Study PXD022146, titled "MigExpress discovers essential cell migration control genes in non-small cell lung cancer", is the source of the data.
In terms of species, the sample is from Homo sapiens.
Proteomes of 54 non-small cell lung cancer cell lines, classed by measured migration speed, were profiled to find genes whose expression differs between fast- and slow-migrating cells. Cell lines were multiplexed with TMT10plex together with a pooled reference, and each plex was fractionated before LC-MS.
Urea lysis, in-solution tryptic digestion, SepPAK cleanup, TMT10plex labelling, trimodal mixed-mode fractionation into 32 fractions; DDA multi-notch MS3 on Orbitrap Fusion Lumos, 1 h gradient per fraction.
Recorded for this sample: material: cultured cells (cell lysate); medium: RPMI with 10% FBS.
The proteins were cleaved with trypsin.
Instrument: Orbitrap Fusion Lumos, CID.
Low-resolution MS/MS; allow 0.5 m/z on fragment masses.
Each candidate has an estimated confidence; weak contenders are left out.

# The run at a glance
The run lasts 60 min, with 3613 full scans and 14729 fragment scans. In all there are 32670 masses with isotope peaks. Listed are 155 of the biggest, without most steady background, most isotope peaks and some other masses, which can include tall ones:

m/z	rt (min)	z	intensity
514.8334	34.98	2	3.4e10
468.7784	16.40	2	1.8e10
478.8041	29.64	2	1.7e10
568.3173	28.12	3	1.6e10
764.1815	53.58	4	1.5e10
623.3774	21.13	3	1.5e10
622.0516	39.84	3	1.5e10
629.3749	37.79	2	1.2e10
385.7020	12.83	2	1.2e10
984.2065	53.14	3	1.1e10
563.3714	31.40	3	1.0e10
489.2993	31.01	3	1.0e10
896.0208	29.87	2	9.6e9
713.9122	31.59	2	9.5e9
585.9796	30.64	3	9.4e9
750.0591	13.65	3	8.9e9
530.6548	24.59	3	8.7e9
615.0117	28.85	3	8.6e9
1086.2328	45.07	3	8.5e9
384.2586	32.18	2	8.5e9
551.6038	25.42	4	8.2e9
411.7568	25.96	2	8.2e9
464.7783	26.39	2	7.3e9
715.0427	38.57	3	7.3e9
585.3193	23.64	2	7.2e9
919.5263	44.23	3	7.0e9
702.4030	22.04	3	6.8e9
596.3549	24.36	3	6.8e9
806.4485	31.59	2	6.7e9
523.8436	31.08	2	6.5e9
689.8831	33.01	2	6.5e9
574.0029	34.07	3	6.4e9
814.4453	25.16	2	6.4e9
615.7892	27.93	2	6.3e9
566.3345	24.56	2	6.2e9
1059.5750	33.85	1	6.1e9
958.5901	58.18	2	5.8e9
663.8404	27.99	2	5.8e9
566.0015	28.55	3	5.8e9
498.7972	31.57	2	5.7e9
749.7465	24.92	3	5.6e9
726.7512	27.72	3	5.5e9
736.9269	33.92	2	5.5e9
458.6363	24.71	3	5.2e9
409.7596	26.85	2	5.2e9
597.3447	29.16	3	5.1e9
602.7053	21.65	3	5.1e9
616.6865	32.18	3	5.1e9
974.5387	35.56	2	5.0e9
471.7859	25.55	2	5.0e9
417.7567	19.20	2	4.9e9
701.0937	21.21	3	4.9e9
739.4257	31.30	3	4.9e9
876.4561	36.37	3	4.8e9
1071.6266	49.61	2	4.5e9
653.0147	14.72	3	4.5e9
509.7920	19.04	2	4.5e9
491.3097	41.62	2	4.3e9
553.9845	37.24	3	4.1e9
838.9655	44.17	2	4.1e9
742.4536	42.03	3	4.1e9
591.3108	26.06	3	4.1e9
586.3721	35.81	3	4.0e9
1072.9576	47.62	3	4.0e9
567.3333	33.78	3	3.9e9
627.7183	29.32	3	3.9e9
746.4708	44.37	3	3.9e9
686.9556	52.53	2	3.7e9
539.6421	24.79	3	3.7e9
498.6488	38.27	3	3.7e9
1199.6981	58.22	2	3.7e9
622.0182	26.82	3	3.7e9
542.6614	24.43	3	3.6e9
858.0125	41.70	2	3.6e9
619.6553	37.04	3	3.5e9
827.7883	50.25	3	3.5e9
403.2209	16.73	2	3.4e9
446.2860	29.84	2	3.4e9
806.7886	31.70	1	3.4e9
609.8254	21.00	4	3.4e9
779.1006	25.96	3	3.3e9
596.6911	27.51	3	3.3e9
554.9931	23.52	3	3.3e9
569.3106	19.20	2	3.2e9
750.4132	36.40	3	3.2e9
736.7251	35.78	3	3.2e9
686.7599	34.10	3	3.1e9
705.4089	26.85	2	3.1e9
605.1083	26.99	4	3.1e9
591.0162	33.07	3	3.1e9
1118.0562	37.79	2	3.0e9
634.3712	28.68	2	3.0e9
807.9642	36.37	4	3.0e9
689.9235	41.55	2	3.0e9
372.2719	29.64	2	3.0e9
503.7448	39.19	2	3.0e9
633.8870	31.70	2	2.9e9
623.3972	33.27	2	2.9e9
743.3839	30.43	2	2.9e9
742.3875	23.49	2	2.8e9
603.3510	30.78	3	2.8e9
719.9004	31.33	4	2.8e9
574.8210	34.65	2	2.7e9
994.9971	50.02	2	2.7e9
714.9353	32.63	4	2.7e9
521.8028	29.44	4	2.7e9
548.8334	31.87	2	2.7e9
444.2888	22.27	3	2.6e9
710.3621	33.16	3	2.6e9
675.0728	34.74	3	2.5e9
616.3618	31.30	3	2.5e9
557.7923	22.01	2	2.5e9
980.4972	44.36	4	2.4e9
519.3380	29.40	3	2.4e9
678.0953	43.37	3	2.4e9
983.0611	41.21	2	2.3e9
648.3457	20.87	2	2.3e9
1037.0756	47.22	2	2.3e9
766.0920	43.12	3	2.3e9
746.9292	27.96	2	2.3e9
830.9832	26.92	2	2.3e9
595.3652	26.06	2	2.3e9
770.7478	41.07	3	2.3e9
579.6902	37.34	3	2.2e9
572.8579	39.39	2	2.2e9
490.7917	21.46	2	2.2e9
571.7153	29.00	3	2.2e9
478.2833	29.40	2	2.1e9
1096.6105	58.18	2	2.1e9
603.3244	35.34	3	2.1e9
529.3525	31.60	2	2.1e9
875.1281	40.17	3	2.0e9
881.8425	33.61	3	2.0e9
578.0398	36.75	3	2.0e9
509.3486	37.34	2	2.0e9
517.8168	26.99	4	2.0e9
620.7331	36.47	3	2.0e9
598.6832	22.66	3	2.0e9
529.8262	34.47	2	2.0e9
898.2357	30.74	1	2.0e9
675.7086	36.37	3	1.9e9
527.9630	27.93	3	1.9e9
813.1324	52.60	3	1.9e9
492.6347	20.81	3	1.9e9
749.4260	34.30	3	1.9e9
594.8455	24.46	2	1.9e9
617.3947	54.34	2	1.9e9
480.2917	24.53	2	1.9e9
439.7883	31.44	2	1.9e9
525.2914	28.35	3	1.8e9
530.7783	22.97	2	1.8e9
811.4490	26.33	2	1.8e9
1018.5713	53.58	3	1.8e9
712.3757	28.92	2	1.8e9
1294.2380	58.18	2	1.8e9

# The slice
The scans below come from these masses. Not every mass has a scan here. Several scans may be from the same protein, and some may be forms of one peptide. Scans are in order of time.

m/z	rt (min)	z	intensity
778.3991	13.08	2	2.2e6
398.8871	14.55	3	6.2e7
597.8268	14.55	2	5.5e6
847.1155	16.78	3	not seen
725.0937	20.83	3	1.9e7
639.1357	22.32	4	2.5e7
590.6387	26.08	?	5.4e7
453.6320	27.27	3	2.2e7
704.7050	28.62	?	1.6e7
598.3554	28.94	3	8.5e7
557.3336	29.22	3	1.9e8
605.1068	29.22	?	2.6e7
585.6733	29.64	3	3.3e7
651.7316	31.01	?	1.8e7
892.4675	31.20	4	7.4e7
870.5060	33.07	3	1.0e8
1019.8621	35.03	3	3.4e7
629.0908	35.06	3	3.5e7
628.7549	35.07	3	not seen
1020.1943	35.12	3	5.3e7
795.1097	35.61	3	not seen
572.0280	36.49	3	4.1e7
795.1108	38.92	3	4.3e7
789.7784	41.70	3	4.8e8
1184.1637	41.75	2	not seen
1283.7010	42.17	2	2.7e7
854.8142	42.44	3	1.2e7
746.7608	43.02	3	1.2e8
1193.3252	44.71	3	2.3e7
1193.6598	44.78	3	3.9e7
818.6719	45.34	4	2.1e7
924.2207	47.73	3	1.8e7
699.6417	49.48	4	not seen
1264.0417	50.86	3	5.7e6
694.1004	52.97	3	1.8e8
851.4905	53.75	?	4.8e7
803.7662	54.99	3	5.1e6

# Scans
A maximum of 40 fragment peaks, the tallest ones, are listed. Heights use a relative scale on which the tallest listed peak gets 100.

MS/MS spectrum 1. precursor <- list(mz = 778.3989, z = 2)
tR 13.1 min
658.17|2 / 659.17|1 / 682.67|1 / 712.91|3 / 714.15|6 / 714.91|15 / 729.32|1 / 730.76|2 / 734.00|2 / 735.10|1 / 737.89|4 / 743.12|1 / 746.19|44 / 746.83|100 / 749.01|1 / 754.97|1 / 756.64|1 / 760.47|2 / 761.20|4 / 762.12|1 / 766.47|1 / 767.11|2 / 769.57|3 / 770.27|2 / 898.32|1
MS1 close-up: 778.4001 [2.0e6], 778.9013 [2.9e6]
Sequence: (tmt)-AQNDVM(ox)EM(ox)K(tmt) 60%
Labelled peaks:
* 769.57 = prec-H2O(2+)

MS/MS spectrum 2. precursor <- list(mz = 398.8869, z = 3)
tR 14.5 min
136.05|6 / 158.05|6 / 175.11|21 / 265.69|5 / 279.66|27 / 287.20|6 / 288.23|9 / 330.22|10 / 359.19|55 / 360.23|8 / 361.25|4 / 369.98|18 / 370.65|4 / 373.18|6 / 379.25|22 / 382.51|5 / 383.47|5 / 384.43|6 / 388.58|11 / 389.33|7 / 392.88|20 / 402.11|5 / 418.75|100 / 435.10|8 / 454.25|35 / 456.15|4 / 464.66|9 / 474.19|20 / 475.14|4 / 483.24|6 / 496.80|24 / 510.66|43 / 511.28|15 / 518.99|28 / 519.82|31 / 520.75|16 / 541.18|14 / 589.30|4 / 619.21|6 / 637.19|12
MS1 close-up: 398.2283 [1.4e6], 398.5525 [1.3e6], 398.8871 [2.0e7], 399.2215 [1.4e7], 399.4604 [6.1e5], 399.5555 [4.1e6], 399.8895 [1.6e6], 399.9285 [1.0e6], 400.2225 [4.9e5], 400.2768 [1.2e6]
Sequence: (tmt)-GDRYDALR 99%
Labelled peaks:
* 136.05 = imm(Y)
* 158.05 = y1-NH3
* 175.11 = y1
* 279.66 = b3(2+)
* 287.20 = b1
* 288.23 = y2
* 359.19 = y3
* 360.23 = y3 iso1
* 392.88 = prec-H2O(3+)
* 402.11 = b2
* 418.75 = b5(2+)
* 454.25 = b6(2+)
* 474.19 = y4
* 475.14 = y4 iso1
* 510.66 = b7(2+)
* 541.18 = b3-NH3
* 637.19 = y5

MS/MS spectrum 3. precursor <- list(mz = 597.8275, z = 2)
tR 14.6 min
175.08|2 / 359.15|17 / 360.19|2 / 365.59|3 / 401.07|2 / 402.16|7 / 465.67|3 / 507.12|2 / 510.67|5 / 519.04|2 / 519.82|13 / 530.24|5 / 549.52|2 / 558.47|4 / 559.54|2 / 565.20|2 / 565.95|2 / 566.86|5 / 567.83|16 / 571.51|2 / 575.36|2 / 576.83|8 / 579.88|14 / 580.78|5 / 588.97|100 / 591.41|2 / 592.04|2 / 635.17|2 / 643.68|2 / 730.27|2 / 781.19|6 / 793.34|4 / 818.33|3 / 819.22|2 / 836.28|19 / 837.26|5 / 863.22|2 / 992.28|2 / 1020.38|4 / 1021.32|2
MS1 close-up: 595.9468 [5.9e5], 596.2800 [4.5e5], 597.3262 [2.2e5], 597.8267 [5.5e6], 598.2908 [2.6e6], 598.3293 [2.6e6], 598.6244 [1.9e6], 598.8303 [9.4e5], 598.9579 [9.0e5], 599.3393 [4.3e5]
Same neutral mass as scan 2, in a different charge state and at about the same time. Shared peaks include that scan's b2, b7(2+), y1 and y3.
Sequence: (tmt)-GDRYDALR 95%
Labelled peaks:
* 175.08 = y1
* 359.15 = y3
* 360.19 = y3 iso1
* 402.16 = b2
* 510.67 = b7(2+)
* 530.24 = a3
* 588.97 = prec-H2O(2+)
* 793.34 = y6
* 818.33 = b5-H2O
* 836.28 = b5
* 837.26 = b5 iso1
* 1020.38 = b7
* 1021.32 = b7 iso1

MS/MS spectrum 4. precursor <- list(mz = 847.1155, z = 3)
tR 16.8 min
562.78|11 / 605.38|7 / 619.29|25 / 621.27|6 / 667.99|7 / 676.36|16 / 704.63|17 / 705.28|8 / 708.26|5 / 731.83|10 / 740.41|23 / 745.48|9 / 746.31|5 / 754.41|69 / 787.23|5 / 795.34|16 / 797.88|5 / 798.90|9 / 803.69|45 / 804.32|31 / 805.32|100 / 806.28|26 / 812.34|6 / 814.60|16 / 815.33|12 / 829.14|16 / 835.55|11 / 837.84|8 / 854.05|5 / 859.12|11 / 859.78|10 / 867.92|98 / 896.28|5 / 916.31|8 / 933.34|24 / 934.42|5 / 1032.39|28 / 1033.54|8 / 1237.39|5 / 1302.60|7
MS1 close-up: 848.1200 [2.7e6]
Sequence: (tmt)-EQNTGHNNINGVVQPSGTSK(tmt) 99%
Labelled peaks:
* 562.78 = b8(2+)
* 619.29 = b9(2+)
* 621.27 = y4
* 676.36 = b10(2+)
* 704.63 = b11(2+)
* 745.48 = b12-H2O(2+)
* 754.41 = b12(2+)
* 787.23 = y6-H2O
* 795.34 = b13-NH3(2+) or b13-H2O(2+)
* 803.69 = b13(2+)
* 805.32 = y6
* 806.28 = y6 iso1
* 867.92 = b14(2+)
* 896.28 = b6
* 916.31 = b15(2+) or y7-NH3
* 933.34 = y7
* 934.42 = y7 iso1
* 1032.39 = y8
* 1033.54 = y8 iso1
* 1237.39 = b9
* 1302.60 = y11

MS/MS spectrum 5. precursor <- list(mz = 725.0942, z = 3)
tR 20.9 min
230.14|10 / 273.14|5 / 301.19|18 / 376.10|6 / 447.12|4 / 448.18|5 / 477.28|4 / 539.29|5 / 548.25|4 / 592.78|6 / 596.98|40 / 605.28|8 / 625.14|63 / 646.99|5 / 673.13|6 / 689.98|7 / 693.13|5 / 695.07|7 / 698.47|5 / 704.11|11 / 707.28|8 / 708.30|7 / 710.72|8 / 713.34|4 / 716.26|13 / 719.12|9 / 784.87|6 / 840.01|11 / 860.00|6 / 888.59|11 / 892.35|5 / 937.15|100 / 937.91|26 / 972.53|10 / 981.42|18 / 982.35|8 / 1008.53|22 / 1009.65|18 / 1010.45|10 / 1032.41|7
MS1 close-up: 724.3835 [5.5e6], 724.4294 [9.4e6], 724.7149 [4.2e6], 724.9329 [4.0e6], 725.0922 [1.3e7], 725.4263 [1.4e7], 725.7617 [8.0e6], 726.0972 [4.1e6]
Sequence: (tmt)-APPPK(tmt)QDFTQGATK(tmt) 99%
Labelled peaks:
* 273.14 = a1
* 301.19 = b1
* 376.10 = y1
* 539.29 = b6(2+)
* 548.25 = y3
* 592.78 = y12(3+)
* 596.98 = b7(2+)
* 605.28 = y4
* 625.14 = y13(3+)
* 716.26 = y5-NH3
* 719.12 = prec-H2O(3+)
* 784.87 = b10(2+)
* 840.01 = y11(2+) or b12-H2O(2+)
* 888.59 = y12(2+)
* 937.15 = y13(2+)
* 981.42 = y7
* 982.35 = y7 iso1

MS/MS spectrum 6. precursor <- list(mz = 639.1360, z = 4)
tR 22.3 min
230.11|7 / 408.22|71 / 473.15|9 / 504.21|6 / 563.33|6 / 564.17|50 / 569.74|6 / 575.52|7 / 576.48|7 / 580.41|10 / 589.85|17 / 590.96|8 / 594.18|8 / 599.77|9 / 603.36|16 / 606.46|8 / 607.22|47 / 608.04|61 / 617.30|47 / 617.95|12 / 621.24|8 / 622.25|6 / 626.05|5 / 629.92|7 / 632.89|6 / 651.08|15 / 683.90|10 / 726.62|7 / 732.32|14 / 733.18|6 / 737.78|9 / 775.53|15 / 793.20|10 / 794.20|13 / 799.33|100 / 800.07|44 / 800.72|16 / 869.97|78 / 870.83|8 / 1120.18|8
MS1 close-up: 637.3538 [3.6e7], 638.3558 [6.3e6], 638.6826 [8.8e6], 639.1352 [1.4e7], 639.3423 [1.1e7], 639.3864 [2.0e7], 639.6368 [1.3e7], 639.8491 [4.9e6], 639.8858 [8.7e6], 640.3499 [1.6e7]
Sequence: (tmt)-IK(tmt)DGGSYVAK(tmt)DEVQK(tmt) 98%
Labelled peaks:
* 408.22 = b3(2+)
* 504.21 = y2
* 569.74 = b10(3+)
* 580.41 = y12(3+)
* 603.36 = y3
* 608.04 = b11(3+)
* 651.08 = b12(3+)
* 732.32 = y4
* 733.18 = y4 iso1
* 737.78 = y14(3+)
* 869.97 = y12(2+)

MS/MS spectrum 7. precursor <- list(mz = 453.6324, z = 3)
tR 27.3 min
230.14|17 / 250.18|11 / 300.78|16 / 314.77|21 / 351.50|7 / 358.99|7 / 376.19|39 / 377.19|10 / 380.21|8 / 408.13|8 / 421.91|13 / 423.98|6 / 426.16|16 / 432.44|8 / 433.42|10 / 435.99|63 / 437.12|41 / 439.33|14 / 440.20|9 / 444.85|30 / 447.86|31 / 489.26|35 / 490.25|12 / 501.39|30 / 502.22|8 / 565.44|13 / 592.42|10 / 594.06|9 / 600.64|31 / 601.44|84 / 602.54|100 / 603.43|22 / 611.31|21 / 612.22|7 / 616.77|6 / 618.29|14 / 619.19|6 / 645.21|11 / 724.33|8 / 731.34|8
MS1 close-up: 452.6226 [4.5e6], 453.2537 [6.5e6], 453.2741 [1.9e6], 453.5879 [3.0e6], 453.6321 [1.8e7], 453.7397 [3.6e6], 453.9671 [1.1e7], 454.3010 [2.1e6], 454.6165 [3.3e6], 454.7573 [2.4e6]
Sequence: (tmt)-LREIELK(tmt) 80%; or (tmt)-EEIIRLK(tmt) 15%
Labelled peaks for the first candidate:
* 250.18 = b2(2+)
* 314.77 = b3(2+)
* 376.19 = y1
* 377.19 = y1 iso1
* 435.99 = b5(2+)
* 447.86 = prec-H2O(3+)
* 489.26 = y2
* 490.25 = y2 iso1
* 611.31 = b3-NH3
* 612.22 = b3-NH3 iso1
* 618.29 = y3
* 619.19 = y3 iso1
* 731.34 = y4

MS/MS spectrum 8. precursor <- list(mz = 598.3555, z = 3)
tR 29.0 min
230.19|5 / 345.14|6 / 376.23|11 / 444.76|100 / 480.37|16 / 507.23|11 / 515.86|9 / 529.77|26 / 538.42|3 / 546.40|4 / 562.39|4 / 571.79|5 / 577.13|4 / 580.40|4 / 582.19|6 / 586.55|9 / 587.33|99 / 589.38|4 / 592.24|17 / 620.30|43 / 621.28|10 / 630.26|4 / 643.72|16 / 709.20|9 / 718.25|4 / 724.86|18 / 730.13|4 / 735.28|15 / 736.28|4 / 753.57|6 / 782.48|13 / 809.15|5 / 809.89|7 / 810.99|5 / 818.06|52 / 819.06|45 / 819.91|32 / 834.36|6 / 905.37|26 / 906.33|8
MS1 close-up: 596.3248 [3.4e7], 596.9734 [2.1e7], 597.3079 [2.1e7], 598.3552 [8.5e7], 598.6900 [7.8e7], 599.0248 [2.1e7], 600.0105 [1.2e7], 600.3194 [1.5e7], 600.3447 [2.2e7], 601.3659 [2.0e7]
Sequence: (tmt)-DAK(tmt)DAVDLMK(tmt) 99%
Labelled peaks:
* 345.14 = b1
* 376.23 = y1
* 444.76 = b4(2+)
* 480.37 = b5(2+)
* 507.23 = y2
* 529.77 = b6(2+)
* 587.33 = b7(2+)
* 592.24 = prec-H2O(3+)
* 620.30 = y3
* 621.28 = y3 iso1
* 643.72 = b8(2+)
* 709.20 = b9(2+)
* 718.25 = y4-NH3
* 724.86 = y9(2+)
* 735.28 = y4
* 736.28 = y4 iso1
* 834.36 = y5
* 905.37 = y6
* 906.33 = y6 iso1

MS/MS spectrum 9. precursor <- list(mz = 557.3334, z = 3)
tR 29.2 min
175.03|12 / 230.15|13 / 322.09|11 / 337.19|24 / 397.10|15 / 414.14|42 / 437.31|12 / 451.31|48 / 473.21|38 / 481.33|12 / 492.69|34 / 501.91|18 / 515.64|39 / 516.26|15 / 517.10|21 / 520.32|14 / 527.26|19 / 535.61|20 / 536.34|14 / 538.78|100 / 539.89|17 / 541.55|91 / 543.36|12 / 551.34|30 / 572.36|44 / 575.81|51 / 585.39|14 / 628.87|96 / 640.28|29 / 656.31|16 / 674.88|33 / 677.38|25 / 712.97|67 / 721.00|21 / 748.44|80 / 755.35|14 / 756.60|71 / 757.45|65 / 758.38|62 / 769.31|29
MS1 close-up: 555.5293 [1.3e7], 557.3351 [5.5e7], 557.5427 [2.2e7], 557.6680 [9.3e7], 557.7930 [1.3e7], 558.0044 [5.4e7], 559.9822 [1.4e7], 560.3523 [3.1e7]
Sequence: (tmt)-SSIRVEEIIPAAR 99%
Labelled peaks:
* 175.03 = y1
* 337.19 = b4(2+)
* 397.10 = y4-NH3
* 414.14 = y4
* 451.31 = b6(2+)
* 515.64 = b7(2+)
* 517.10 = b3
* 527.26 = y5
* 551.34 = prec-H2O(3+)
* 572.36 = b8(2+)
* 628.87 = b9(2+)
* 640.28 = y6
* 656.31 = b4-NH3
* 677.38 = y12(2+) or b10(2+)
* 712.97 = b11(2+)
* 748.44 = b12(2+)
* 755.35 = b5-NH3
* 769.31 = y7

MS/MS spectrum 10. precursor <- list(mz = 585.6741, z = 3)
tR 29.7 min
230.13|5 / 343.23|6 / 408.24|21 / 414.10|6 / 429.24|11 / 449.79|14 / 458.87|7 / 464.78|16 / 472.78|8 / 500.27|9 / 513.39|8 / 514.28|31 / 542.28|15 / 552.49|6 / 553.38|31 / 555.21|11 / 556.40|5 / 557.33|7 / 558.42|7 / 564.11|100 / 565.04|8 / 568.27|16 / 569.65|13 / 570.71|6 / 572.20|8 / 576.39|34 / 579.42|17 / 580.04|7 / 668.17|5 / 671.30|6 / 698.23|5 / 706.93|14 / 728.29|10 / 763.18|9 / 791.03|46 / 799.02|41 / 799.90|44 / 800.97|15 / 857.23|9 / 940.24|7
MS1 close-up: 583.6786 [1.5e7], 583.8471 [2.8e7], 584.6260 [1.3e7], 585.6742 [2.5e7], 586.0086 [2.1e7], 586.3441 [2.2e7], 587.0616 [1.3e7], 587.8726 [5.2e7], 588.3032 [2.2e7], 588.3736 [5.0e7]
Sequence: (tmt)-LAGAGEEAAAIGALRR 90%
Labelled peaks:
* 429.24 = b7(2+) or y13(3+)
* 449.79 = y9(2+)
* 464.78 = b8(2+)
* 500.27 = b9(2+)
* 514.28 = y10(2+)
* 542.28 = b4
* 555.21 = y5-NH3
* 572.20 = y5
* 671.30 = y14(2+)
* 706.93 = y15(2+)
* 728.29 = b6
* 791.03 = b15(2+)
* 857.23 = b7

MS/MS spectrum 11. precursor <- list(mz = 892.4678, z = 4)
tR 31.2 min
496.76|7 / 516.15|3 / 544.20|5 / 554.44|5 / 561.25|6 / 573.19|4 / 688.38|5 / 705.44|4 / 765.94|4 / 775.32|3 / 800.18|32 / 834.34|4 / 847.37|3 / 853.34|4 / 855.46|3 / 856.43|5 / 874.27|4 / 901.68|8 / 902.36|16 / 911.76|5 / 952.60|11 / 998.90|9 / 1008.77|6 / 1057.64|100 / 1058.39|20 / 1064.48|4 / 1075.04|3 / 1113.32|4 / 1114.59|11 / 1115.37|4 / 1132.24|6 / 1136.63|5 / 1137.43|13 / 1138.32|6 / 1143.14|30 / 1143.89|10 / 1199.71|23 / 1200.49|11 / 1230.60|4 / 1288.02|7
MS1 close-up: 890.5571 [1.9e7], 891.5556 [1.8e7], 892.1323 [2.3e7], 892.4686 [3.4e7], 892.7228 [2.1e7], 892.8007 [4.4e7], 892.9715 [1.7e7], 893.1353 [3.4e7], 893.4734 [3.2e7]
Sequence: (tmt)-DLDFNPNK(tmt)QYYLASC(cam)GDDC(cam)K(tmt)VK(tmt) 90%
Labelled peaks:
* 554.44 = y5(2+)
* 573.19 = b3
* 765.94 = b9(2+)
* 834.34 = b5
* 998.90 = y19(3+)
* 1230.60 = b17(2+)
* 1288.02 = b18(2+)

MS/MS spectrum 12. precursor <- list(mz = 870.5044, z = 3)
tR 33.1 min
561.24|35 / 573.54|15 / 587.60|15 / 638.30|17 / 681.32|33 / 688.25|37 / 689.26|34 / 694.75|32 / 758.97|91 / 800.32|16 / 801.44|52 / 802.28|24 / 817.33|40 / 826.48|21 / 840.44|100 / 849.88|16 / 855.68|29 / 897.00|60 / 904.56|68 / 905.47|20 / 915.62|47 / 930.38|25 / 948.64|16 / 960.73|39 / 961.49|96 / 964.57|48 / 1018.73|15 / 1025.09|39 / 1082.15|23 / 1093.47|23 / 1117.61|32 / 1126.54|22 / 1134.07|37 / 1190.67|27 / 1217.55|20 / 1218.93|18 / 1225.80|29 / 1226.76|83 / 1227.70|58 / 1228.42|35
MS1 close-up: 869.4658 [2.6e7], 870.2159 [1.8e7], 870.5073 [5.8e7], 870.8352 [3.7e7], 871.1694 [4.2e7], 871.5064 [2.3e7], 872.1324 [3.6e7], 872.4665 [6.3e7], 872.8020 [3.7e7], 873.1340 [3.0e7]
Sequence: (tmt)-LTEDK(tmt)ETLQYLQQNAK(tmt) 99%
Labelled peaks:
* 561.24 = y3
* 587.60 = b6(2+)
* 638.30 = b7(2+)
* 688.25 = b4
* 689.26 = y4
* 694.75 = b8(2+)
* 758.97 = b9(2+)
* 800.32 = y5-NH3
* 817.33 = y5
* 840.44 = b10(2+)
* 897.00 = b11(2+)
* 930.38 = y6
* 961.49 = y12(2+) or b12(2+)
* 1025.09 = b13(2+)
* 1082.15 = b14(2+)
* 1093.47 = y7
* 1117.61 = b15(2+)
* 1134.07 = y15(2+)

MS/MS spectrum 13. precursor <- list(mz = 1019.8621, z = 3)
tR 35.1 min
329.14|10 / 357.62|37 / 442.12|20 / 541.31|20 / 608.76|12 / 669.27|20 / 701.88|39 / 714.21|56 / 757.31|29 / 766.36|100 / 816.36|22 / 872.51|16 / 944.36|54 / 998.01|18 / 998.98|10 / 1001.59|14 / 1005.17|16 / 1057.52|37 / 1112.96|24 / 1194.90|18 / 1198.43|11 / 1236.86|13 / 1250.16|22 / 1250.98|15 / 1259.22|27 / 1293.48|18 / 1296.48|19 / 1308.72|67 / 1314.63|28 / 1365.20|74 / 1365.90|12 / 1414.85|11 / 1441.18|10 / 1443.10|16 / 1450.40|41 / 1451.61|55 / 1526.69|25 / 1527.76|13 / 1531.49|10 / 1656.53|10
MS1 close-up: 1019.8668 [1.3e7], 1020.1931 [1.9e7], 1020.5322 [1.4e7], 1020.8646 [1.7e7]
Sequence: (tmt)-VIVQFQPSSVPDEWGTTQDGQTRPR 90%
Labelled peaks:
* 329.14 = b1 or y5(2+)
* 357.62 = y6(2+)
* 442.12 = b2
* 541.31 = b3
* 669.27 = b4
* 701.88 = y12(2+)
* 714.21 = y6
* 757.31 = y13-H2O(2+)
* 766.36 = y13(2+)
* 816.36 = b5
* 872.51 = y15(2+)
* 944.36 = b6
* 1057.52 = y19(2+)
* 1112.96 = y20-NH3(2+) or y20-H2O(2+)
* 1194.90 = y21(2+)
* 1198.43 = y11-H2O or b9-NH3
* 1250.16 = y22-H2O(2+)
* 1259.22 = y22(2+)
* 1308.72 = y23(2+)
* 1314.63 = b10
* 1365.20 = y24(2+)
* 1526.69 = b12
* 1527.76 = b12 iso1
* 1531.49 = y13

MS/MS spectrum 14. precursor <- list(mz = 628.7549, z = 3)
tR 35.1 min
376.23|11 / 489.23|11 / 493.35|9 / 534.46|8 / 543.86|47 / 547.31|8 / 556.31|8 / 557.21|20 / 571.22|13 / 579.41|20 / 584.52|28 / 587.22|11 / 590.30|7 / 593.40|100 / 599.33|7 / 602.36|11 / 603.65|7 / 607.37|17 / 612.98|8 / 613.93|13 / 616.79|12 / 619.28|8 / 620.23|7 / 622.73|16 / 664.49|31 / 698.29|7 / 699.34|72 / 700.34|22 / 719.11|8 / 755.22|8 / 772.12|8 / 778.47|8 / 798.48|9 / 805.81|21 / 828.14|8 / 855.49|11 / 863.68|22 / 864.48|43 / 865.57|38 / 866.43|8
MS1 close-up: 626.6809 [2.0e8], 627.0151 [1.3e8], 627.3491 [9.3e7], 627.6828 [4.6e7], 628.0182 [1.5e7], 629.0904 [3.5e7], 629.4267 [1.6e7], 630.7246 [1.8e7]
Sequence: (tmt)-VLDK(tmt)ATVPIIK(tmt) 99%
Labelled peaks:
* 376.23 = y1
* 489.23 = y2
* 493.35 = b5(2+)
* 543.86 = b6(2+)
* 557.21 = b3
* 593.40 = b7(2+)
* 602.36 = y3
* 622.73 = prec-H2O(3+)
* 664.49 = y8(2+)
* 698.29 = b9(2+)
* 699.34 = y4
* 700.34 = y4 iso1
* 778.47 = y10(2+)
* 798.48 = y5

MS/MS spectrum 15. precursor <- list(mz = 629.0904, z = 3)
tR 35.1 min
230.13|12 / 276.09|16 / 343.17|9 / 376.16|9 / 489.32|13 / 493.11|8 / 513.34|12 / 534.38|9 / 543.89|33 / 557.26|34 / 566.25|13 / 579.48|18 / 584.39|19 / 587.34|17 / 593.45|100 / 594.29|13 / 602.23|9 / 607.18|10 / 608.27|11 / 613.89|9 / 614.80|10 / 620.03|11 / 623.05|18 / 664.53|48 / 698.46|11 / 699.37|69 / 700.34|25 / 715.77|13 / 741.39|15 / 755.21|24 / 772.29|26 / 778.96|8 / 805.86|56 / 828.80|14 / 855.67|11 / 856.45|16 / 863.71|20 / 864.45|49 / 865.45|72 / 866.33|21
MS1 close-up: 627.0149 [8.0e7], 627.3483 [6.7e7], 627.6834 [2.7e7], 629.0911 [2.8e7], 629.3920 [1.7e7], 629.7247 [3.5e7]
Sequence: (tmt)-VLDK(tmt)ATVPIIK(tmt) with an M+1 precursor 99%
Labelled peaks:
* 376.16 = y1
* 489.32 = y2
* 493.11 = b5(2+)
* 543.89 = b6(2+)
* 557.26 = b3
* 584.39 = y3-H2O or b7-H2O(2+)
* 593.45 = b7(2+)
* 602.23 = y3
* 623.05 = prec-H2O(3+)
* 664.53 = y8(2+)
* 698.46 = b9(2+)
* 699.37 = y4
* 700.34 = y4 iso1
* 755.21 = b10(2+)
* 778.96 = y10(2+)

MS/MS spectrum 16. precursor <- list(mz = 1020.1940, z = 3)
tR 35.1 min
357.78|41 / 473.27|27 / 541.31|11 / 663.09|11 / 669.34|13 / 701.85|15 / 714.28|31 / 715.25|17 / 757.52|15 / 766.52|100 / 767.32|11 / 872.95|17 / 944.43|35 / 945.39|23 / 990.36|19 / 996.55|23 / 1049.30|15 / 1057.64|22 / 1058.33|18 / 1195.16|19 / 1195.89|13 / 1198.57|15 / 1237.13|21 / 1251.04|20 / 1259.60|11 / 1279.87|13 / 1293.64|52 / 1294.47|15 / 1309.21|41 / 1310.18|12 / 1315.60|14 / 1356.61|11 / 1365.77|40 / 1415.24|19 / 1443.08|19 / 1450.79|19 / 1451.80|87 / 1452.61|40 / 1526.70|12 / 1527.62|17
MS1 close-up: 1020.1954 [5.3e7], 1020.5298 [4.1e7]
Sequence: (tmt)-VIVQFQPSSVPDEWGTTQDGQTRPR with an M+1 precursor 35%; or (tmt)-VIVQFQ(deam)PSSVPDEWGTTQDGQTRPR 25%; or (tmt)-VIVQFQPSSVPDEWGTTQ(deam)DGQTRPR 15%; or (tmt)-VIVQ(deam)FQPSSVPDEWGTTQDGQTRPR 10%
Labelled peaks for the first candidate:
* 357.78 = y6(2+)
* 541.31 = b3
* 669.34 = b4
* 701.85 = y12(2+)
* 714.28 = y6
* 715.25 = y6 iso1
* 766.52 = y13(2+)
* 944.43 = b6
* 945.39 = b6 iso1
* 1057.64 = y19(2+)
* 1058.33 = y9
* 1195.16 = y21(2+)
* 1198.57 = b9-NH3 or y11-H2O
* 1315.60 = b22(2+)
* 1526.70 = b12

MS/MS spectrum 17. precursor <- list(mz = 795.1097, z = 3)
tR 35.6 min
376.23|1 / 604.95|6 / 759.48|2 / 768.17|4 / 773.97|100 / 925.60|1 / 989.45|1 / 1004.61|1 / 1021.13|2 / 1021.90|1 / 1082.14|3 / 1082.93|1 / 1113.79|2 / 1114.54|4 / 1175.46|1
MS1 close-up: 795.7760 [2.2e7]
Sequence: (tmt)-ITM(ox)QNLNDRLASYLEK(tmt) 60%
Labelled peaks:
* 376.23 = y1
* 604.95 = y8(2+)

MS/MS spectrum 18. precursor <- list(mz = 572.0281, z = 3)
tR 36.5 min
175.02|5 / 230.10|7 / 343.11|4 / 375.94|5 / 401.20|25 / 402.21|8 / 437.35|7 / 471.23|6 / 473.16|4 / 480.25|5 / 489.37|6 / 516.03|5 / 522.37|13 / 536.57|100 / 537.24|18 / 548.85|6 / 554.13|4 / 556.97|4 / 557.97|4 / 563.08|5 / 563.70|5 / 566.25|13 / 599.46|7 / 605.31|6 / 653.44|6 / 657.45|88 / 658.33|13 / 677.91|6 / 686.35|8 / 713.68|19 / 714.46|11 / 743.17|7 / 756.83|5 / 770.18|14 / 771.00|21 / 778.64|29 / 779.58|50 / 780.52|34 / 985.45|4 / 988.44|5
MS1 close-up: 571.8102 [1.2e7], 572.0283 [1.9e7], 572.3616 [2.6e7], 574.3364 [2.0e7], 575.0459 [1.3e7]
Sequence: (tmt)-IQQIEK(tmt)DILR 99%
Labelled peaks:
* 175.02 = y1
* 343.11 = b1
* 401.20 = y3
* 402.21 = y3 iso1
* 437.35 = y5(2+)
* 471.23 = b2
* 566.25 = prec-H2O(3+)
* 599.46 = b3
* 657.45 = b7(2+)
* 686.35 = y9(2+)
* 713.68 = b8(2+)
* 770.18 = b9(2+)

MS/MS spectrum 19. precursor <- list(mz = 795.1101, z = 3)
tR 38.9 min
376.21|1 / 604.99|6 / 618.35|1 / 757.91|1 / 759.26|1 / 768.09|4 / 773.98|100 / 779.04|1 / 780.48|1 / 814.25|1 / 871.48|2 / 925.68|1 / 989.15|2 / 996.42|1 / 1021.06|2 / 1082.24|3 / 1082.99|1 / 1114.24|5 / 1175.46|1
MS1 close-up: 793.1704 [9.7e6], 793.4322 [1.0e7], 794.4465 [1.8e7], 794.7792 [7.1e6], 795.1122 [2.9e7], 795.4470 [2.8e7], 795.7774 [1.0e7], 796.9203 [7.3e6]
Sequence: (tmt)-ITM(ox)QNLNDRLASYLEK(tmt) 90%
Labelled peaks:
* 604.99 = y8(2+)

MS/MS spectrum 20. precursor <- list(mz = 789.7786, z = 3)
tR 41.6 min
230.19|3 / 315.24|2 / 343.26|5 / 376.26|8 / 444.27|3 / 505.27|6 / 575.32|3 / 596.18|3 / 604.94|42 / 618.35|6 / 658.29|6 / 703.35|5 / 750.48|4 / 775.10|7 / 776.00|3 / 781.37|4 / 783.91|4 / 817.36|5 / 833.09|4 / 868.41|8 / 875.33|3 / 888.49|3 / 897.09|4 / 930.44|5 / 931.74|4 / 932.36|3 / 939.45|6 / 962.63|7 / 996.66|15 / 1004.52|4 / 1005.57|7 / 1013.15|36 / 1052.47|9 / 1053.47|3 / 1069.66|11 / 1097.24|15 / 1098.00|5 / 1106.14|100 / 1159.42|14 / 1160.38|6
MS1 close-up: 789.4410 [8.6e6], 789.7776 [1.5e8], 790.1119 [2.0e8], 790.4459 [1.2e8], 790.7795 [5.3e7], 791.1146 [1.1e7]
Sequence: (tmt)-ITMQNLNDRLASYLEK(tmt) 99%
Labelled peaks:
* 315.24 = a1
* 343.26 = b1
* 376.26 = y1
* 444.27 = b2
* 505.27 = y2
* 575.32 = b3
* 604.94 = y8(2+)
* 618.35 = y3
* 658.29 = b9(2+)
* 703.35 = b4
* 750.48 = b11(2+)
* 781.37 = y4
* 817.36 = b5
* 833.09 = y12(2+)
* 868.41 = y5
* 875.33 = b13(2+)
* 897.09 = y13(2+)
* 930.44 = b6
* 939.45 = y6
* 962.63 = y14(2+)
* 996.66 = b15(2+)
* 1013.15 = y15(2+)
* 1052.47 = y7
* 1053.47 = y7 iso1
* 1159.42 = b8
* 1160.38 = b8 iso1

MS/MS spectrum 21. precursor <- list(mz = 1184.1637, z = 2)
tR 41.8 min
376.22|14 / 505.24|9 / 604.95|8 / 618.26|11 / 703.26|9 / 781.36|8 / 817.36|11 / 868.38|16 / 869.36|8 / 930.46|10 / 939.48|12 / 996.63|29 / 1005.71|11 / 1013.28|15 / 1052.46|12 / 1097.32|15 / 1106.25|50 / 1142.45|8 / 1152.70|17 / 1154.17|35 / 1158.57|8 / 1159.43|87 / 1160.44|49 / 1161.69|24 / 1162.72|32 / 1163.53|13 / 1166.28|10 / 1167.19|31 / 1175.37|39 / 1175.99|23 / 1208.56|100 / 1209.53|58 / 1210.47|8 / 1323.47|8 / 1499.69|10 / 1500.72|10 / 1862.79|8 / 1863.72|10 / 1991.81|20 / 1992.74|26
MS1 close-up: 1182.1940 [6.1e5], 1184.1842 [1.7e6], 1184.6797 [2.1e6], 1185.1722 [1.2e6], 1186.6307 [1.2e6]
The same neutral mass as scan 20, at another charge and at about the same time. Shared peaks include that scan's y2, y3, y4, y5, y6, y7, y8(2+) and y15(2+).
Sequence: (tmt)-ITMQNLNDRLASYLEK(tmt) 99%
Labelled peaks:
* 376.22 = y1
* 505.24 = y2
* 604.95 = y8(2+)
* 618.26 = y3
* 703.26 = b4
* 781.36 = y4
* 817.36 = b5
* 868.38 = y5
* 869.36 = y5 iso1
* 930.46 = b6
* 939.48 = y6
* 996.63 = b15(2+)
* 1013.28 = y15(2+)
* 1052.46 = y7
* 1142.45 = b8-NH3
* 1159.43 = b8
* 1160.44 = b8 iso1
* 1175.37 = prec-H2O(2+)
* 1175.99 = prec-NH3(2+)
* 1208.56 = y8
* 1209.53 = y8 iso1
* 1323.47 = y9
* 1499.69 = b11
* 1500.72 = b11 iso1
* 1862.79 = b14
* 1863.72 = b14 iso1
* 1991.81 = b15
* 1992.74 = b15 iso1

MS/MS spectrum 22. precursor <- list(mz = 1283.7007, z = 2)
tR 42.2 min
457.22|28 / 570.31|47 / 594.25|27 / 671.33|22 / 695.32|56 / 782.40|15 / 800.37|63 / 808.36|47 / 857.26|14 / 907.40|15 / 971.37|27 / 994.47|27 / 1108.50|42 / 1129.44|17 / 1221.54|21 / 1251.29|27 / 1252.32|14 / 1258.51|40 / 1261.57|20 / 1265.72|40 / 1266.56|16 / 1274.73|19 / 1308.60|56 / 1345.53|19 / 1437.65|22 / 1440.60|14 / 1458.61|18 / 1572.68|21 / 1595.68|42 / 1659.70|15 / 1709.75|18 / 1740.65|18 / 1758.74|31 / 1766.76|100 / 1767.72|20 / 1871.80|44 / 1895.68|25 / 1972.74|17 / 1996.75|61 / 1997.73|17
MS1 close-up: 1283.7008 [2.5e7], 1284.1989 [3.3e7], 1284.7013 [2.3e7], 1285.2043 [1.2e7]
Sequence: (tmt)-NIITEGNGTESLNSVITSMK(tmt) 99%
Labelled peaks:
* 457.22 = b2
* 570.31 = b3
* 594.25 = y3
* 671.33 = b4
* 695.32 = y4
* 782.40 = b5-H2O
* 800.37 = b5
* 808.36 = y5
* 857.26 = b6
* 907.40 = y6
* 971.37 = b7
* 994.47 = y7
* 1108.50 = y8
* 1129.44 = b9
* 1221.54 = y9
* 1258.51 = b10
* 1274.73 = prec-H2O(2+)
* 1308.60 = y10
* 1345.53 = b11
* 1437.65 = y11
* 1440.60 = b12-H2O
* 1458.61 = b12
* 1572.68 = b13
* 1595.68 = y13
* 1659.70 = b14
* 1709.75 = y14
* 1740.65 = b15-H2O
* 1758.74 = b15
* 1766.76 = y15
* 1767.72 = y15 iso1
* 1871.80 = b16
* 1895.68 = y16
* 1996.75 = y17
* 1997.73 = y17 iso1

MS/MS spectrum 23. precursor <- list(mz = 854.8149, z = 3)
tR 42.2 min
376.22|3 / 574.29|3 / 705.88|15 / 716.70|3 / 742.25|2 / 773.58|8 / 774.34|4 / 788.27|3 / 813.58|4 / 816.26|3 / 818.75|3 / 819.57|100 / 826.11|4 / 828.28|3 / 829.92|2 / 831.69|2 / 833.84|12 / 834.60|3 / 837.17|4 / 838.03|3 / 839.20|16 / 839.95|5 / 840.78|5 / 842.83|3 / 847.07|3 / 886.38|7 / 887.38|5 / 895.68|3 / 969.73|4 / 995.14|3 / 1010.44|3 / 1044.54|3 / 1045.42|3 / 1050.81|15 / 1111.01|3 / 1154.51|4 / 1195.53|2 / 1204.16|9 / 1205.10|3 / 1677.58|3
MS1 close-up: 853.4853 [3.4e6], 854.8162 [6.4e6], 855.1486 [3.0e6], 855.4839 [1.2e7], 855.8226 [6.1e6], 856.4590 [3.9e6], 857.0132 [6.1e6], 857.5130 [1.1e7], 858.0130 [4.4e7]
Sequence: (tmt)-LMVMVRQEESLMPSQVVK(tmt) 99%
Labelled peaks:
* 376.22 = y1
* 574.29 = y3
* 773.58 = b11(2+)
* 829.92 = b12-H2O(2+)
* 839.20 = b12(2+)
* 886.38 = y6
* 995.14 = b15(2+)
* 1044.54 = b16(2+)

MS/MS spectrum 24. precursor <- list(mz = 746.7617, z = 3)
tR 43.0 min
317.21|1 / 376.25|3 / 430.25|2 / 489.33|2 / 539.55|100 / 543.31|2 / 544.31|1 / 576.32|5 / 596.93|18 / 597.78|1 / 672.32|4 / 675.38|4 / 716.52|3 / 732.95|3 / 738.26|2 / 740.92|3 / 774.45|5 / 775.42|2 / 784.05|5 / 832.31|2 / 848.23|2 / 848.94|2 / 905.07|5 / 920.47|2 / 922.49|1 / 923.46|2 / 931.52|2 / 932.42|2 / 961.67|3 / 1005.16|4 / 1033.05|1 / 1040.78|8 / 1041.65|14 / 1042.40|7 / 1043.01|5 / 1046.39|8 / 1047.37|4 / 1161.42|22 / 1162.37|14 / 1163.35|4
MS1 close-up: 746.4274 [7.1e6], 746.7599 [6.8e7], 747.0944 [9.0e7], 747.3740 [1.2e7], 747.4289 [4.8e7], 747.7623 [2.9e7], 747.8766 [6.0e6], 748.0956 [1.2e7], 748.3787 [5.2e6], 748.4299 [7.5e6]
Sequence: (tmt)-SIIEC(cam)VDDFRVVSLK(tmt) 99%
Labelled peaks:
* 376.25 = y1
* 430.25 = b2
* 489.33 = y2
* 539.55 = y7(2+)
* 543.31 = b3
* 576.32 = y3
* 596.93 = y8(2+)
* 672.32 = b4
* 675.38 = y4
* 732.95 = b10(2+)
* 774.45 = y5
* 775.42 = y5 iso1
* 784.05 = y11(2+)
* 905.07 = y13(2+)
* 931.52 = b6
* 961.67 = y14(2+)
* 1046.39 = b7
* 1047.37 = b7 iso1
* 1161.42 = b8
* 1162.37 = b8 iso1

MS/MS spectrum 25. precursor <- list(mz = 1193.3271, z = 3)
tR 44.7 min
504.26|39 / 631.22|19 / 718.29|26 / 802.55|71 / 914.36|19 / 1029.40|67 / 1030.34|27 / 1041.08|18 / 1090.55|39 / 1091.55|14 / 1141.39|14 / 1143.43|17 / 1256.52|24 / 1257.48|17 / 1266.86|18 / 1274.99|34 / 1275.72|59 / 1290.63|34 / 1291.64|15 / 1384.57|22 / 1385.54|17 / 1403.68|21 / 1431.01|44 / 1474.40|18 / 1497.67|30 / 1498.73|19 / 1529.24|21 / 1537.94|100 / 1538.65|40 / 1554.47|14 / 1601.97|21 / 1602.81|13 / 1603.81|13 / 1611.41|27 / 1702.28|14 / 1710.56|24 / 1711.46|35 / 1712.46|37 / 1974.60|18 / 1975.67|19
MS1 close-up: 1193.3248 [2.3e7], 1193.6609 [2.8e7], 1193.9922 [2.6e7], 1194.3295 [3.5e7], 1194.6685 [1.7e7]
Sequence: (tmt)-QLC(cam)SPVDNIQIFTNDSLLTVNK(tmt)DQK(tmt) 99%
Labelled peaks:
* 504.26 = y2
* 631.22 = b3
* 718.29 = b4
* 802.55 = y10(2+)
* 914.36 = b6
* 1029.40 = b7
* 1030.34 = b7 iso1
* 1041.08 = y14(2+)
* 1090.55 = y5
* 1091.55 = y5 iso1
* 1143.43 = b8
* 1256.52 = b9
* 1257.48 = b9 iso1
* 1274.99 = y18(2+)
* 1290.63 = y7
* 1291.64 = y7 iso1
* 1384.57 = b10
* 1385.54 = b10 iso1
* 1403.68 = y8
* 1431.01 = y21(2+)
* 1474.40 = y22(2+)
* 1497.67 = b11
* 1498.73 = b11 iso1
* 1529.24 = b23-NH3(2+) or b23-H2O(2+)
* 1537.94 = b23(2+)
* 1554.47 = y23(2+)
* 1601.97 = b24(2+) or y24-H2O(2+)

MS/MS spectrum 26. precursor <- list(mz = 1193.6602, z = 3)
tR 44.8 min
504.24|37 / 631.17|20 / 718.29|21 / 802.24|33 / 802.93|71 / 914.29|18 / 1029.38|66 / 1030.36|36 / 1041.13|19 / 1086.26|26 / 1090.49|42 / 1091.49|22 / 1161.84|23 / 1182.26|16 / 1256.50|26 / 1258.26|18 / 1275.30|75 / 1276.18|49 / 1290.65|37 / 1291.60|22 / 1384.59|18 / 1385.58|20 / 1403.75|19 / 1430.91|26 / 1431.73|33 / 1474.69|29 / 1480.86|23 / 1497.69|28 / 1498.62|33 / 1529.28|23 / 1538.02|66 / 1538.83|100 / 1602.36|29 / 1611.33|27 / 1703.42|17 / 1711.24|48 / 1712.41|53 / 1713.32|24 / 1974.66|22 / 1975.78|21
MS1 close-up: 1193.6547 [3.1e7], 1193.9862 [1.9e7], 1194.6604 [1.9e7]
Sequence: (tmt)-QLC(cam)SPVDNIQIFTNDSLLTVNK(tmt)DQK(tmt) with an M+1 precursor 90%
Labelled peaks:
* 504.24 = y2
* 631.17 = b3
* 718.29 = b4
* 802.24 = y10(2+)
* 914.29 = b6
* 1029.38 = b7
* 1030.36 = b7 iso1
* 1041.13 = y14(2+)
* 1090.49 = y5
* 1091.49 = y5 iso1
* 1161.84 = y16(2+)
* 1256.50 = b9
* 1275.30 = y18(2+)
* 1290.65 = y7
* 1291.60 = y7 iso1
* 1384.59 = b10
* 1403.75 = y8
* 1430.91 = y21(2+)
* 1474.69 = y22(2+)
* 1497.69 = b11
* 1498.62 = b11 iso1
* 1529.28 = b23-NH3(2+) or b23-H2O(2+)
* 1538.02 = b23(2+)
* 1611.33 = y24(2+)

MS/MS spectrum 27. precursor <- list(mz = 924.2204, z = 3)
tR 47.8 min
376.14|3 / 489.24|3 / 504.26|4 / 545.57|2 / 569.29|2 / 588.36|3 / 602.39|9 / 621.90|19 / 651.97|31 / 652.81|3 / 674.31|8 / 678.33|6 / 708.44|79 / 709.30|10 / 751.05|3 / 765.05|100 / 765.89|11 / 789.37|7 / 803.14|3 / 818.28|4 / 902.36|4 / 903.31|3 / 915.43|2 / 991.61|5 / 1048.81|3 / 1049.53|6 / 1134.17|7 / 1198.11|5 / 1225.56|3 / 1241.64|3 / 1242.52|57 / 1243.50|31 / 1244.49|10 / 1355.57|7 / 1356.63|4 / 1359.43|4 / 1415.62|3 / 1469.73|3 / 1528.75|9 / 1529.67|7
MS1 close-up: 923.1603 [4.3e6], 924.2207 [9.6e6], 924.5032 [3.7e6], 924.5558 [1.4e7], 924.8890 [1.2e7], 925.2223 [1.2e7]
Sequence: (tmt)-GK(tmt)DLSMIVLLPNEIDGLQK(tmt) 99%
Labelled peaks:
* 376.14 = y1
* 504.26 = y2
* 602.39 = b7(2+)
* 621.90 = y9(2+)
* 651.97 = b8(2+)
* 674.31 = y4
* 678.33 = y10(2+)
* 708.44 = b9(2+)
* 765.05 = b10(2+)
* 789.37 = y5
* 902.36 = y6
* 991.61 = b14(2+)
* 1048.81 = b15(2+)
* 1134.17 = b17(2+)
* 1198.11 = b18(2+)
* 1225.56 = y9-NH3
* 1242.52 = y9
* 1243.50 = y9 iso1
* 1355.57 = y10
* 1356.63 = y10 iso1
* 1415.62 = b9
* 1528.75 = b10
* 1529.67 = b10 iso1

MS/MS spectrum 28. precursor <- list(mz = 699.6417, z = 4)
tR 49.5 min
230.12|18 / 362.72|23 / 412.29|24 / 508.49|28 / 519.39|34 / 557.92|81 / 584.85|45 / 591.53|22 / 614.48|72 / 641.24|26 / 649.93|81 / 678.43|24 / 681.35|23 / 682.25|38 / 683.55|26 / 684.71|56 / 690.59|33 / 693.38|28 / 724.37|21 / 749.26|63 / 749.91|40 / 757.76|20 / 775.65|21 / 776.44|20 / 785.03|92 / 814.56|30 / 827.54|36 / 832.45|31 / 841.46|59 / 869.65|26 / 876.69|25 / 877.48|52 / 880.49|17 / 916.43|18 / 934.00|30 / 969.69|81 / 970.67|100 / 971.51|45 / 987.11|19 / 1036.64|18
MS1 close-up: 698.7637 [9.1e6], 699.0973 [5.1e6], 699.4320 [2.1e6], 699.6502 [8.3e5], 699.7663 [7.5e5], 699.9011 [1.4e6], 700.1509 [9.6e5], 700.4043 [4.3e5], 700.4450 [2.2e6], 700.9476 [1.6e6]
Sequence: (tmt)-FHSVPAFVLATDLMVDVPGHGK(tmt) 90%
Labelled peaks:
* 362.72 = y5(2+)
* 412.29 = y6(2+)
* 508.49 = b7(2+)
* 519.39 = y8(2+)
* 557.92 = b8(2+)
* 584.85 = y9(2+)
* 614.48 = b9(2+)
* 649.93 = b10(2+)
* 724.37 = y5
* 749.26 = y12(2+)
* 757.76 = b12(2+)
* 785.03 = y13(2+)
* 814.56 = b13(2+)
* 841.46 = y14(2+)
* 987.11 = b16(2+)
* 1036.64 = b17(2+)

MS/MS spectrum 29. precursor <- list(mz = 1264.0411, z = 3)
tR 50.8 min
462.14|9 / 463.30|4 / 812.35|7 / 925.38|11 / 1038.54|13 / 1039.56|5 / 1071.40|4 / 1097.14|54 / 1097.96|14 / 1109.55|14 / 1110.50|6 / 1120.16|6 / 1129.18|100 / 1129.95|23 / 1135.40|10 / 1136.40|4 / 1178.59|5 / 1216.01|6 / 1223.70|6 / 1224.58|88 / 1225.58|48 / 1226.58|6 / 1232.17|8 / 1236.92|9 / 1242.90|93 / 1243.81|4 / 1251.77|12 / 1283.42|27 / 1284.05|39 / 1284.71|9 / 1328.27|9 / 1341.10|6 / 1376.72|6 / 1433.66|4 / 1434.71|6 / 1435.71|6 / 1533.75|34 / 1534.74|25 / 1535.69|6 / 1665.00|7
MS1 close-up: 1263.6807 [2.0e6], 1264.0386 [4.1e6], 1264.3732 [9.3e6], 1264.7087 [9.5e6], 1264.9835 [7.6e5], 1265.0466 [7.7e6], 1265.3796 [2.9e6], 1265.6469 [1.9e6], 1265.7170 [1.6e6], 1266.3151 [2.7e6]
Sequence: (tmt)-LVNQQLLADPLVPPQLTIK(tmt)DFYM(ox)TDSISR 90%
Labelled peaks:
* 462.14 = y4
* 812.35 = b5
* 925.38 = b6
* 1038.54 = b7
* 1039.56 = b7 iso1
* 1071.40 = y16-H2O(2+)
* 1109.55 = b8
* 1110.50 = b8 iso1
* 1120.16 = y17-H2O(2+)
* 1129.18 = y17(2+)
* 1135.40 = y9
* 1136.40 = y9 iso1
* 1178.59 = y18(2+)
* 1224.58 = b9
* 1225.58 = b9 iso1
* 1284.05 = y20(2+)
* 1328.27 = b20(2+)
* 1341.10 = y21(2+)
* 1376.72 = y22(2+)
* 1433.66 = y23(2+)
* 1434.71 = b11
* 1435.71 = b11 iso1
* 1533.75 = b12
* 1534.74 = b12 iso1
* 1665.00 = b25(2+)

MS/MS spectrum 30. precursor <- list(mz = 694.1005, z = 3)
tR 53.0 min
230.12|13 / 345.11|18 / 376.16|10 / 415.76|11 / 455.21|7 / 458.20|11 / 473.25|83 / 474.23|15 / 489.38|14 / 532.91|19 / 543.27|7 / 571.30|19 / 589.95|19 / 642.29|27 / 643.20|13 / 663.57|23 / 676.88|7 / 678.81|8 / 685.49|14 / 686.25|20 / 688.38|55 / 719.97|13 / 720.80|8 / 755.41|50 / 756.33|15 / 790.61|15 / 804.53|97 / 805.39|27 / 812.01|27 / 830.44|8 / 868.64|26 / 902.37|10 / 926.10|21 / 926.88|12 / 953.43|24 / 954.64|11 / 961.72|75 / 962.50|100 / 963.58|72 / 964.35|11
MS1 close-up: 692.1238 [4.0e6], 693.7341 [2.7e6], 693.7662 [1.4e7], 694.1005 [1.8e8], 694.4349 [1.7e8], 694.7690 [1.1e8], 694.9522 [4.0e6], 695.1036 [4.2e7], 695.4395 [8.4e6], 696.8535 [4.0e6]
Sequence: (tmt)-DLLALFNSFK(tmt)PK(tmt) 99%
Labelled peaks:
* 345.11 = b1
* 376.16 = y1
* 415.76 = y3(2+)
* 455.21 = y2-H2O
* 458.20 = b2
* 473.25 = y2
* 474.23 = y2 iso1
* 489.38 = y4(2+)
* 532.91 = y5(2+)
* 571.30 = b3
* 589.95 = y6(2+)
* 642.29 = b4
* 643.20 = b4 iso1
* 663.57 = y7(2+)
* 688.38 = prec-H2O(3+)
* 719.97 = y8(2+)
* 755.41 = b5 or y9(2+)
* 804.53 = b10(2+)
* 812.01 = y10(2+)
* 830.44 = y3
* 868.64 = y11(2+)
* 902.37 = b6

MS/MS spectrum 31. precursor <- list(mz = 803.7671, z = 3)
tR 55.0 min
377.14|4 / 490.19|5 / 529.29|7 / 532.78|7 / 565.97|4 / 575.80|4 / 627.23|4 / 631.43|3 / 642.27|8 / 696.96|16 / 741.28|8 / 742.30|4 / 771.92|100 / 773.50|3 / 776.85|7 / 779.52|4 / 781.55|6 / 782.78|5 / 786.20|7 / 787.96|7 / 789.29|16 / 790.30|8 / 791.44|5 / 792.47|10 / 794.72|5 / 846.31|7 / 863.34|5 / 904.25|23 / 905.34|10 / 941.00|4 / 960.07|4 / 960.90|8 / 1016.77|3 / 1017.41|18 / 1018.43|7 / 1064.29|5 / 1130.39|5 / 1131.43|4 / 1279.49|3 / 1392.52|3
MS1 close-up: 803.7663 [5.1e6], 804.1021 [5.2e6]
Sequence: (tmt)-LADLFGW(diox)SQLIYNHITTR 90%
Labelled peaks:
* 377.14 = y3
* 490.19 = y4
* 529.29 = b3
* 565.97 = y9(2+)
* 627.23 = y5
* 642.27 = b4
* 696.96 = b10(2+)
* 741.28 = y6
* 742.30 = y6 iso1
* 789.29 = b5
* 790.30 = b5 iso1
* 846.31 = b6
* 904.25 = y7
* 905.34 = y7 iso1
* 941.00 = y15(2+)
* 1017.41 = y8
* 1018.43 = y8 iso1
* 1064.29 = b7
* 1130.39 = y9
* 1131.43 = y9 iso1
* 1279.49 = b9
* 1392.52 = b10

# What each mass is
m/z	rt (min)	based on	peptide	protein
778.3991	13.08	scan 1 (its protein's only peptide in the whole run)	(tmt)-AQNDVM(ox)EM(ox)K(tmt) (uncertain)	BCAP29, if the peptide is right (rests on one peptide)
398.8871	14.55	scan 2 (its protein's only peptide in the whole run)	(tmt)-GDRYDALR	UBA6 (rests on one peptide)
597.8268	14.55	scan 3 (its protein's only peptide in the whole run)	(tmt)-GDRYDALR	UBA6 (rests on one peptide)
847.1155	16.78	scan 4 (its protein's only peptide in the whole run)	(tmt)-EQNTGHNNINGVVQPSGTSK(tmt)	EPC2 (rests on one peptide)
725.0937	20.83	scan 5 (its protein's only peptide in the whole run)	(tmt)-APPPK(tmt)QDFTQGATK(tmt)	PYGO1 (rests on one peptide)
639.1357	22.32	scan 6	(tmt)-IK(tmt)DGGSYVAK(tmt)DEVQK(tmt)	TENT4B
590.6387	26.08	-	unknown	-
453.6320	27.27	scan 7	(tmt)-LREIELK(tmt) (uncertain)	-
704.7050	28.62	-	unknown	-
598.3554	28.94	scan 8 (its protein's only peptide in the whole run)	(tmt)-DAK(tmt)DAVDLMK(tmt)	BPHL (rests on one peptide)
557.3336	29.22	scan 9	(tmt)-SSIRVEEIIPAAR	USP24
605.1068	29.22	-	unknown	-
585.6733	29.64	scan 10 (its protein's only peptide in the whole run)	(tmt)-LAGAGEEAAAIGALRR	LENG9 (rests on one peptide)
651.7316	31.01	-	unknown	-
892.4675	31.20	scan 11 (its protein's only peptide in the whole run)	(tmt)-DLDFNPNK(tmt)QYYLASC(cam)GDDC(cam)K(tmt)VK(tmt)	EIPR1 (rests on one peptide)
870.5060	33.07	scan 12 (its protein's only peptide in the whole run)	(tmt)-LTEDK(tmt)ETLQYLQQNAK(tmt)	TUBGCP2 (rests on one peptide)
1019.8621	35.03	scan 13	(tmt)-VIVQFQPSSVPDEWGTTQDGQTRPR	SEC23IP
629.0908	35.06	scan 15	(tmt)-VLDK(tmt)ATVPIIK(tmt) with an M+1 precursor	TENT4B (or a close relative)
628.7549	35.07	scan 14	(tmt)-VLDK(tmt)ATVPIIK(tmt)	TENT4B (or a close relative)
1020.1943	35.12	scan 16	(tmt)-VIVQFQPSSVPDEWGTTQDGQTRPR with an M+1 precursor (only a guess)	SEC23IP, if the peptide is right
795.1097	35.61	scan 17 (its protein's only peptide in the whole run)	(tmt)-ITM(ox)QNLNDRLASYLEK(tmt) (uncertain)	KRT13 (or a close relative), a contaminant, if the peptide is right (rests on one peptide)
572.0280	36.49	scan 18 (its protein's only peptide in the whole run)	(tmt)-IQQIEK(tmt)DILR	APC (rests on one peptide)
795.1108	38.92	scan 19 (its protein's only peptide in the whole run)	(tmt)-ITM(ox)QNLNDRLASYLEK(tmt)	KRT13 (or a close relative), a contaminant (rests on one peptide)
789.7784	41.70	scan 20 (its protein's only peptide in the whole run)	(tmt)-ITMQNLNDRLASYLEK(tmt)	KRT13 (or a close relative), a contaminant (rests on one peptide)
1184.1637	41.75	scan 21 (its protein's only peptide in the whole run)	(tmt)-ITMQNLNDRLASYLEK(tmt)	KRT13 (or a close relative), a contaminant (rests on one peptide)
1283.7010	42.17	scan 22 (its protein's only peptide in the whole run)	(tmt)-NIITEGNGTESLNSVITSMK(tmt)	RSF1 (rests on one peptide)
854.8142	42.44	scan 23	(tmt)-LMVMVRQEESLMPSQVVK(tmt)	EHD1
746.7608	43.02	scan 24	(tmt)-SIIEC(cam)VDDFRVVSLK(tmt)	SEC23IP
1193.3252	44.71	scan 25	(tmt)-QLC(cam)SPVDNIQIFTNDSLLTVNK(tmt)DQK(tmt)	USP24
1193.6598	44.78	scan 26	(tmt)-QLC(cam)SPVDNIQIFTNDSLLTVNK(tmt)DQK(tmt) with an M+1 precursor	USP24
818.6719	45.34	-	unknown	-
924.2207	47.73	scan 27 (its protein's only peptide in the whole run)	(tmt)-GK(tmt)DLSMIVLLPNEIDGLQK(tmt)	SERPINB3 (or a close relative) (rests on one peptide)
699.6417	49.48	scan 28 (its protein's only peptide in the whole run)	(tmt)-FHSVPAFVLATDLMVDVPGHGK(tmt)	L3HYPDH (rests on one peptide)
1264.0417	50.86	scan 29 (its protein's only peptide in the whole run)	(tmt)-LVNQQLLADPLVPPQLTIK(tmt)DFYM(ox)TDSISR	NDUFS1 (rests on one peptide)
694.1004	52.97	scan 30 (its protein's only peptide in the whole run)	(tmt)-DLLALFNSFK(tmt)PK(tmt)	ESF1 (rests on one peptide)
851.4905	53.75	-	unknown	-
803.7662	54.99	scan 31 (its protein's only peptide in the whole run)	(tmt)-LADLFGW(diox)SQLIYNHITTR	ADD1 (rests on one peptide)

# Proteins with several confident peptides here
- Scans 6, 14 and 15: 2 peptides of Terminal nucleotidyltransferase 4B (TENT4B, Q8NDF8). These scans cover residues 211-221 and 333-347 of its 572 residues. 1 of the peptides could also come from a close relative.
- Scans 9, 25 and 26: 2 peptides of Ubiquitin carboxyl-terminal hydrolase 24 (USP24, Q9UPU5). These scans cover residues 993-1017 and 1304-1316 of its 2620 residues.
- Scans 13 and 24: 2 peptides of SEC23-interacting protein (SEC23IP, Q9Y6Y8). These scans cover residues 398-422 and 463-477 of its 1000 residues. Scan 16 may belong here too.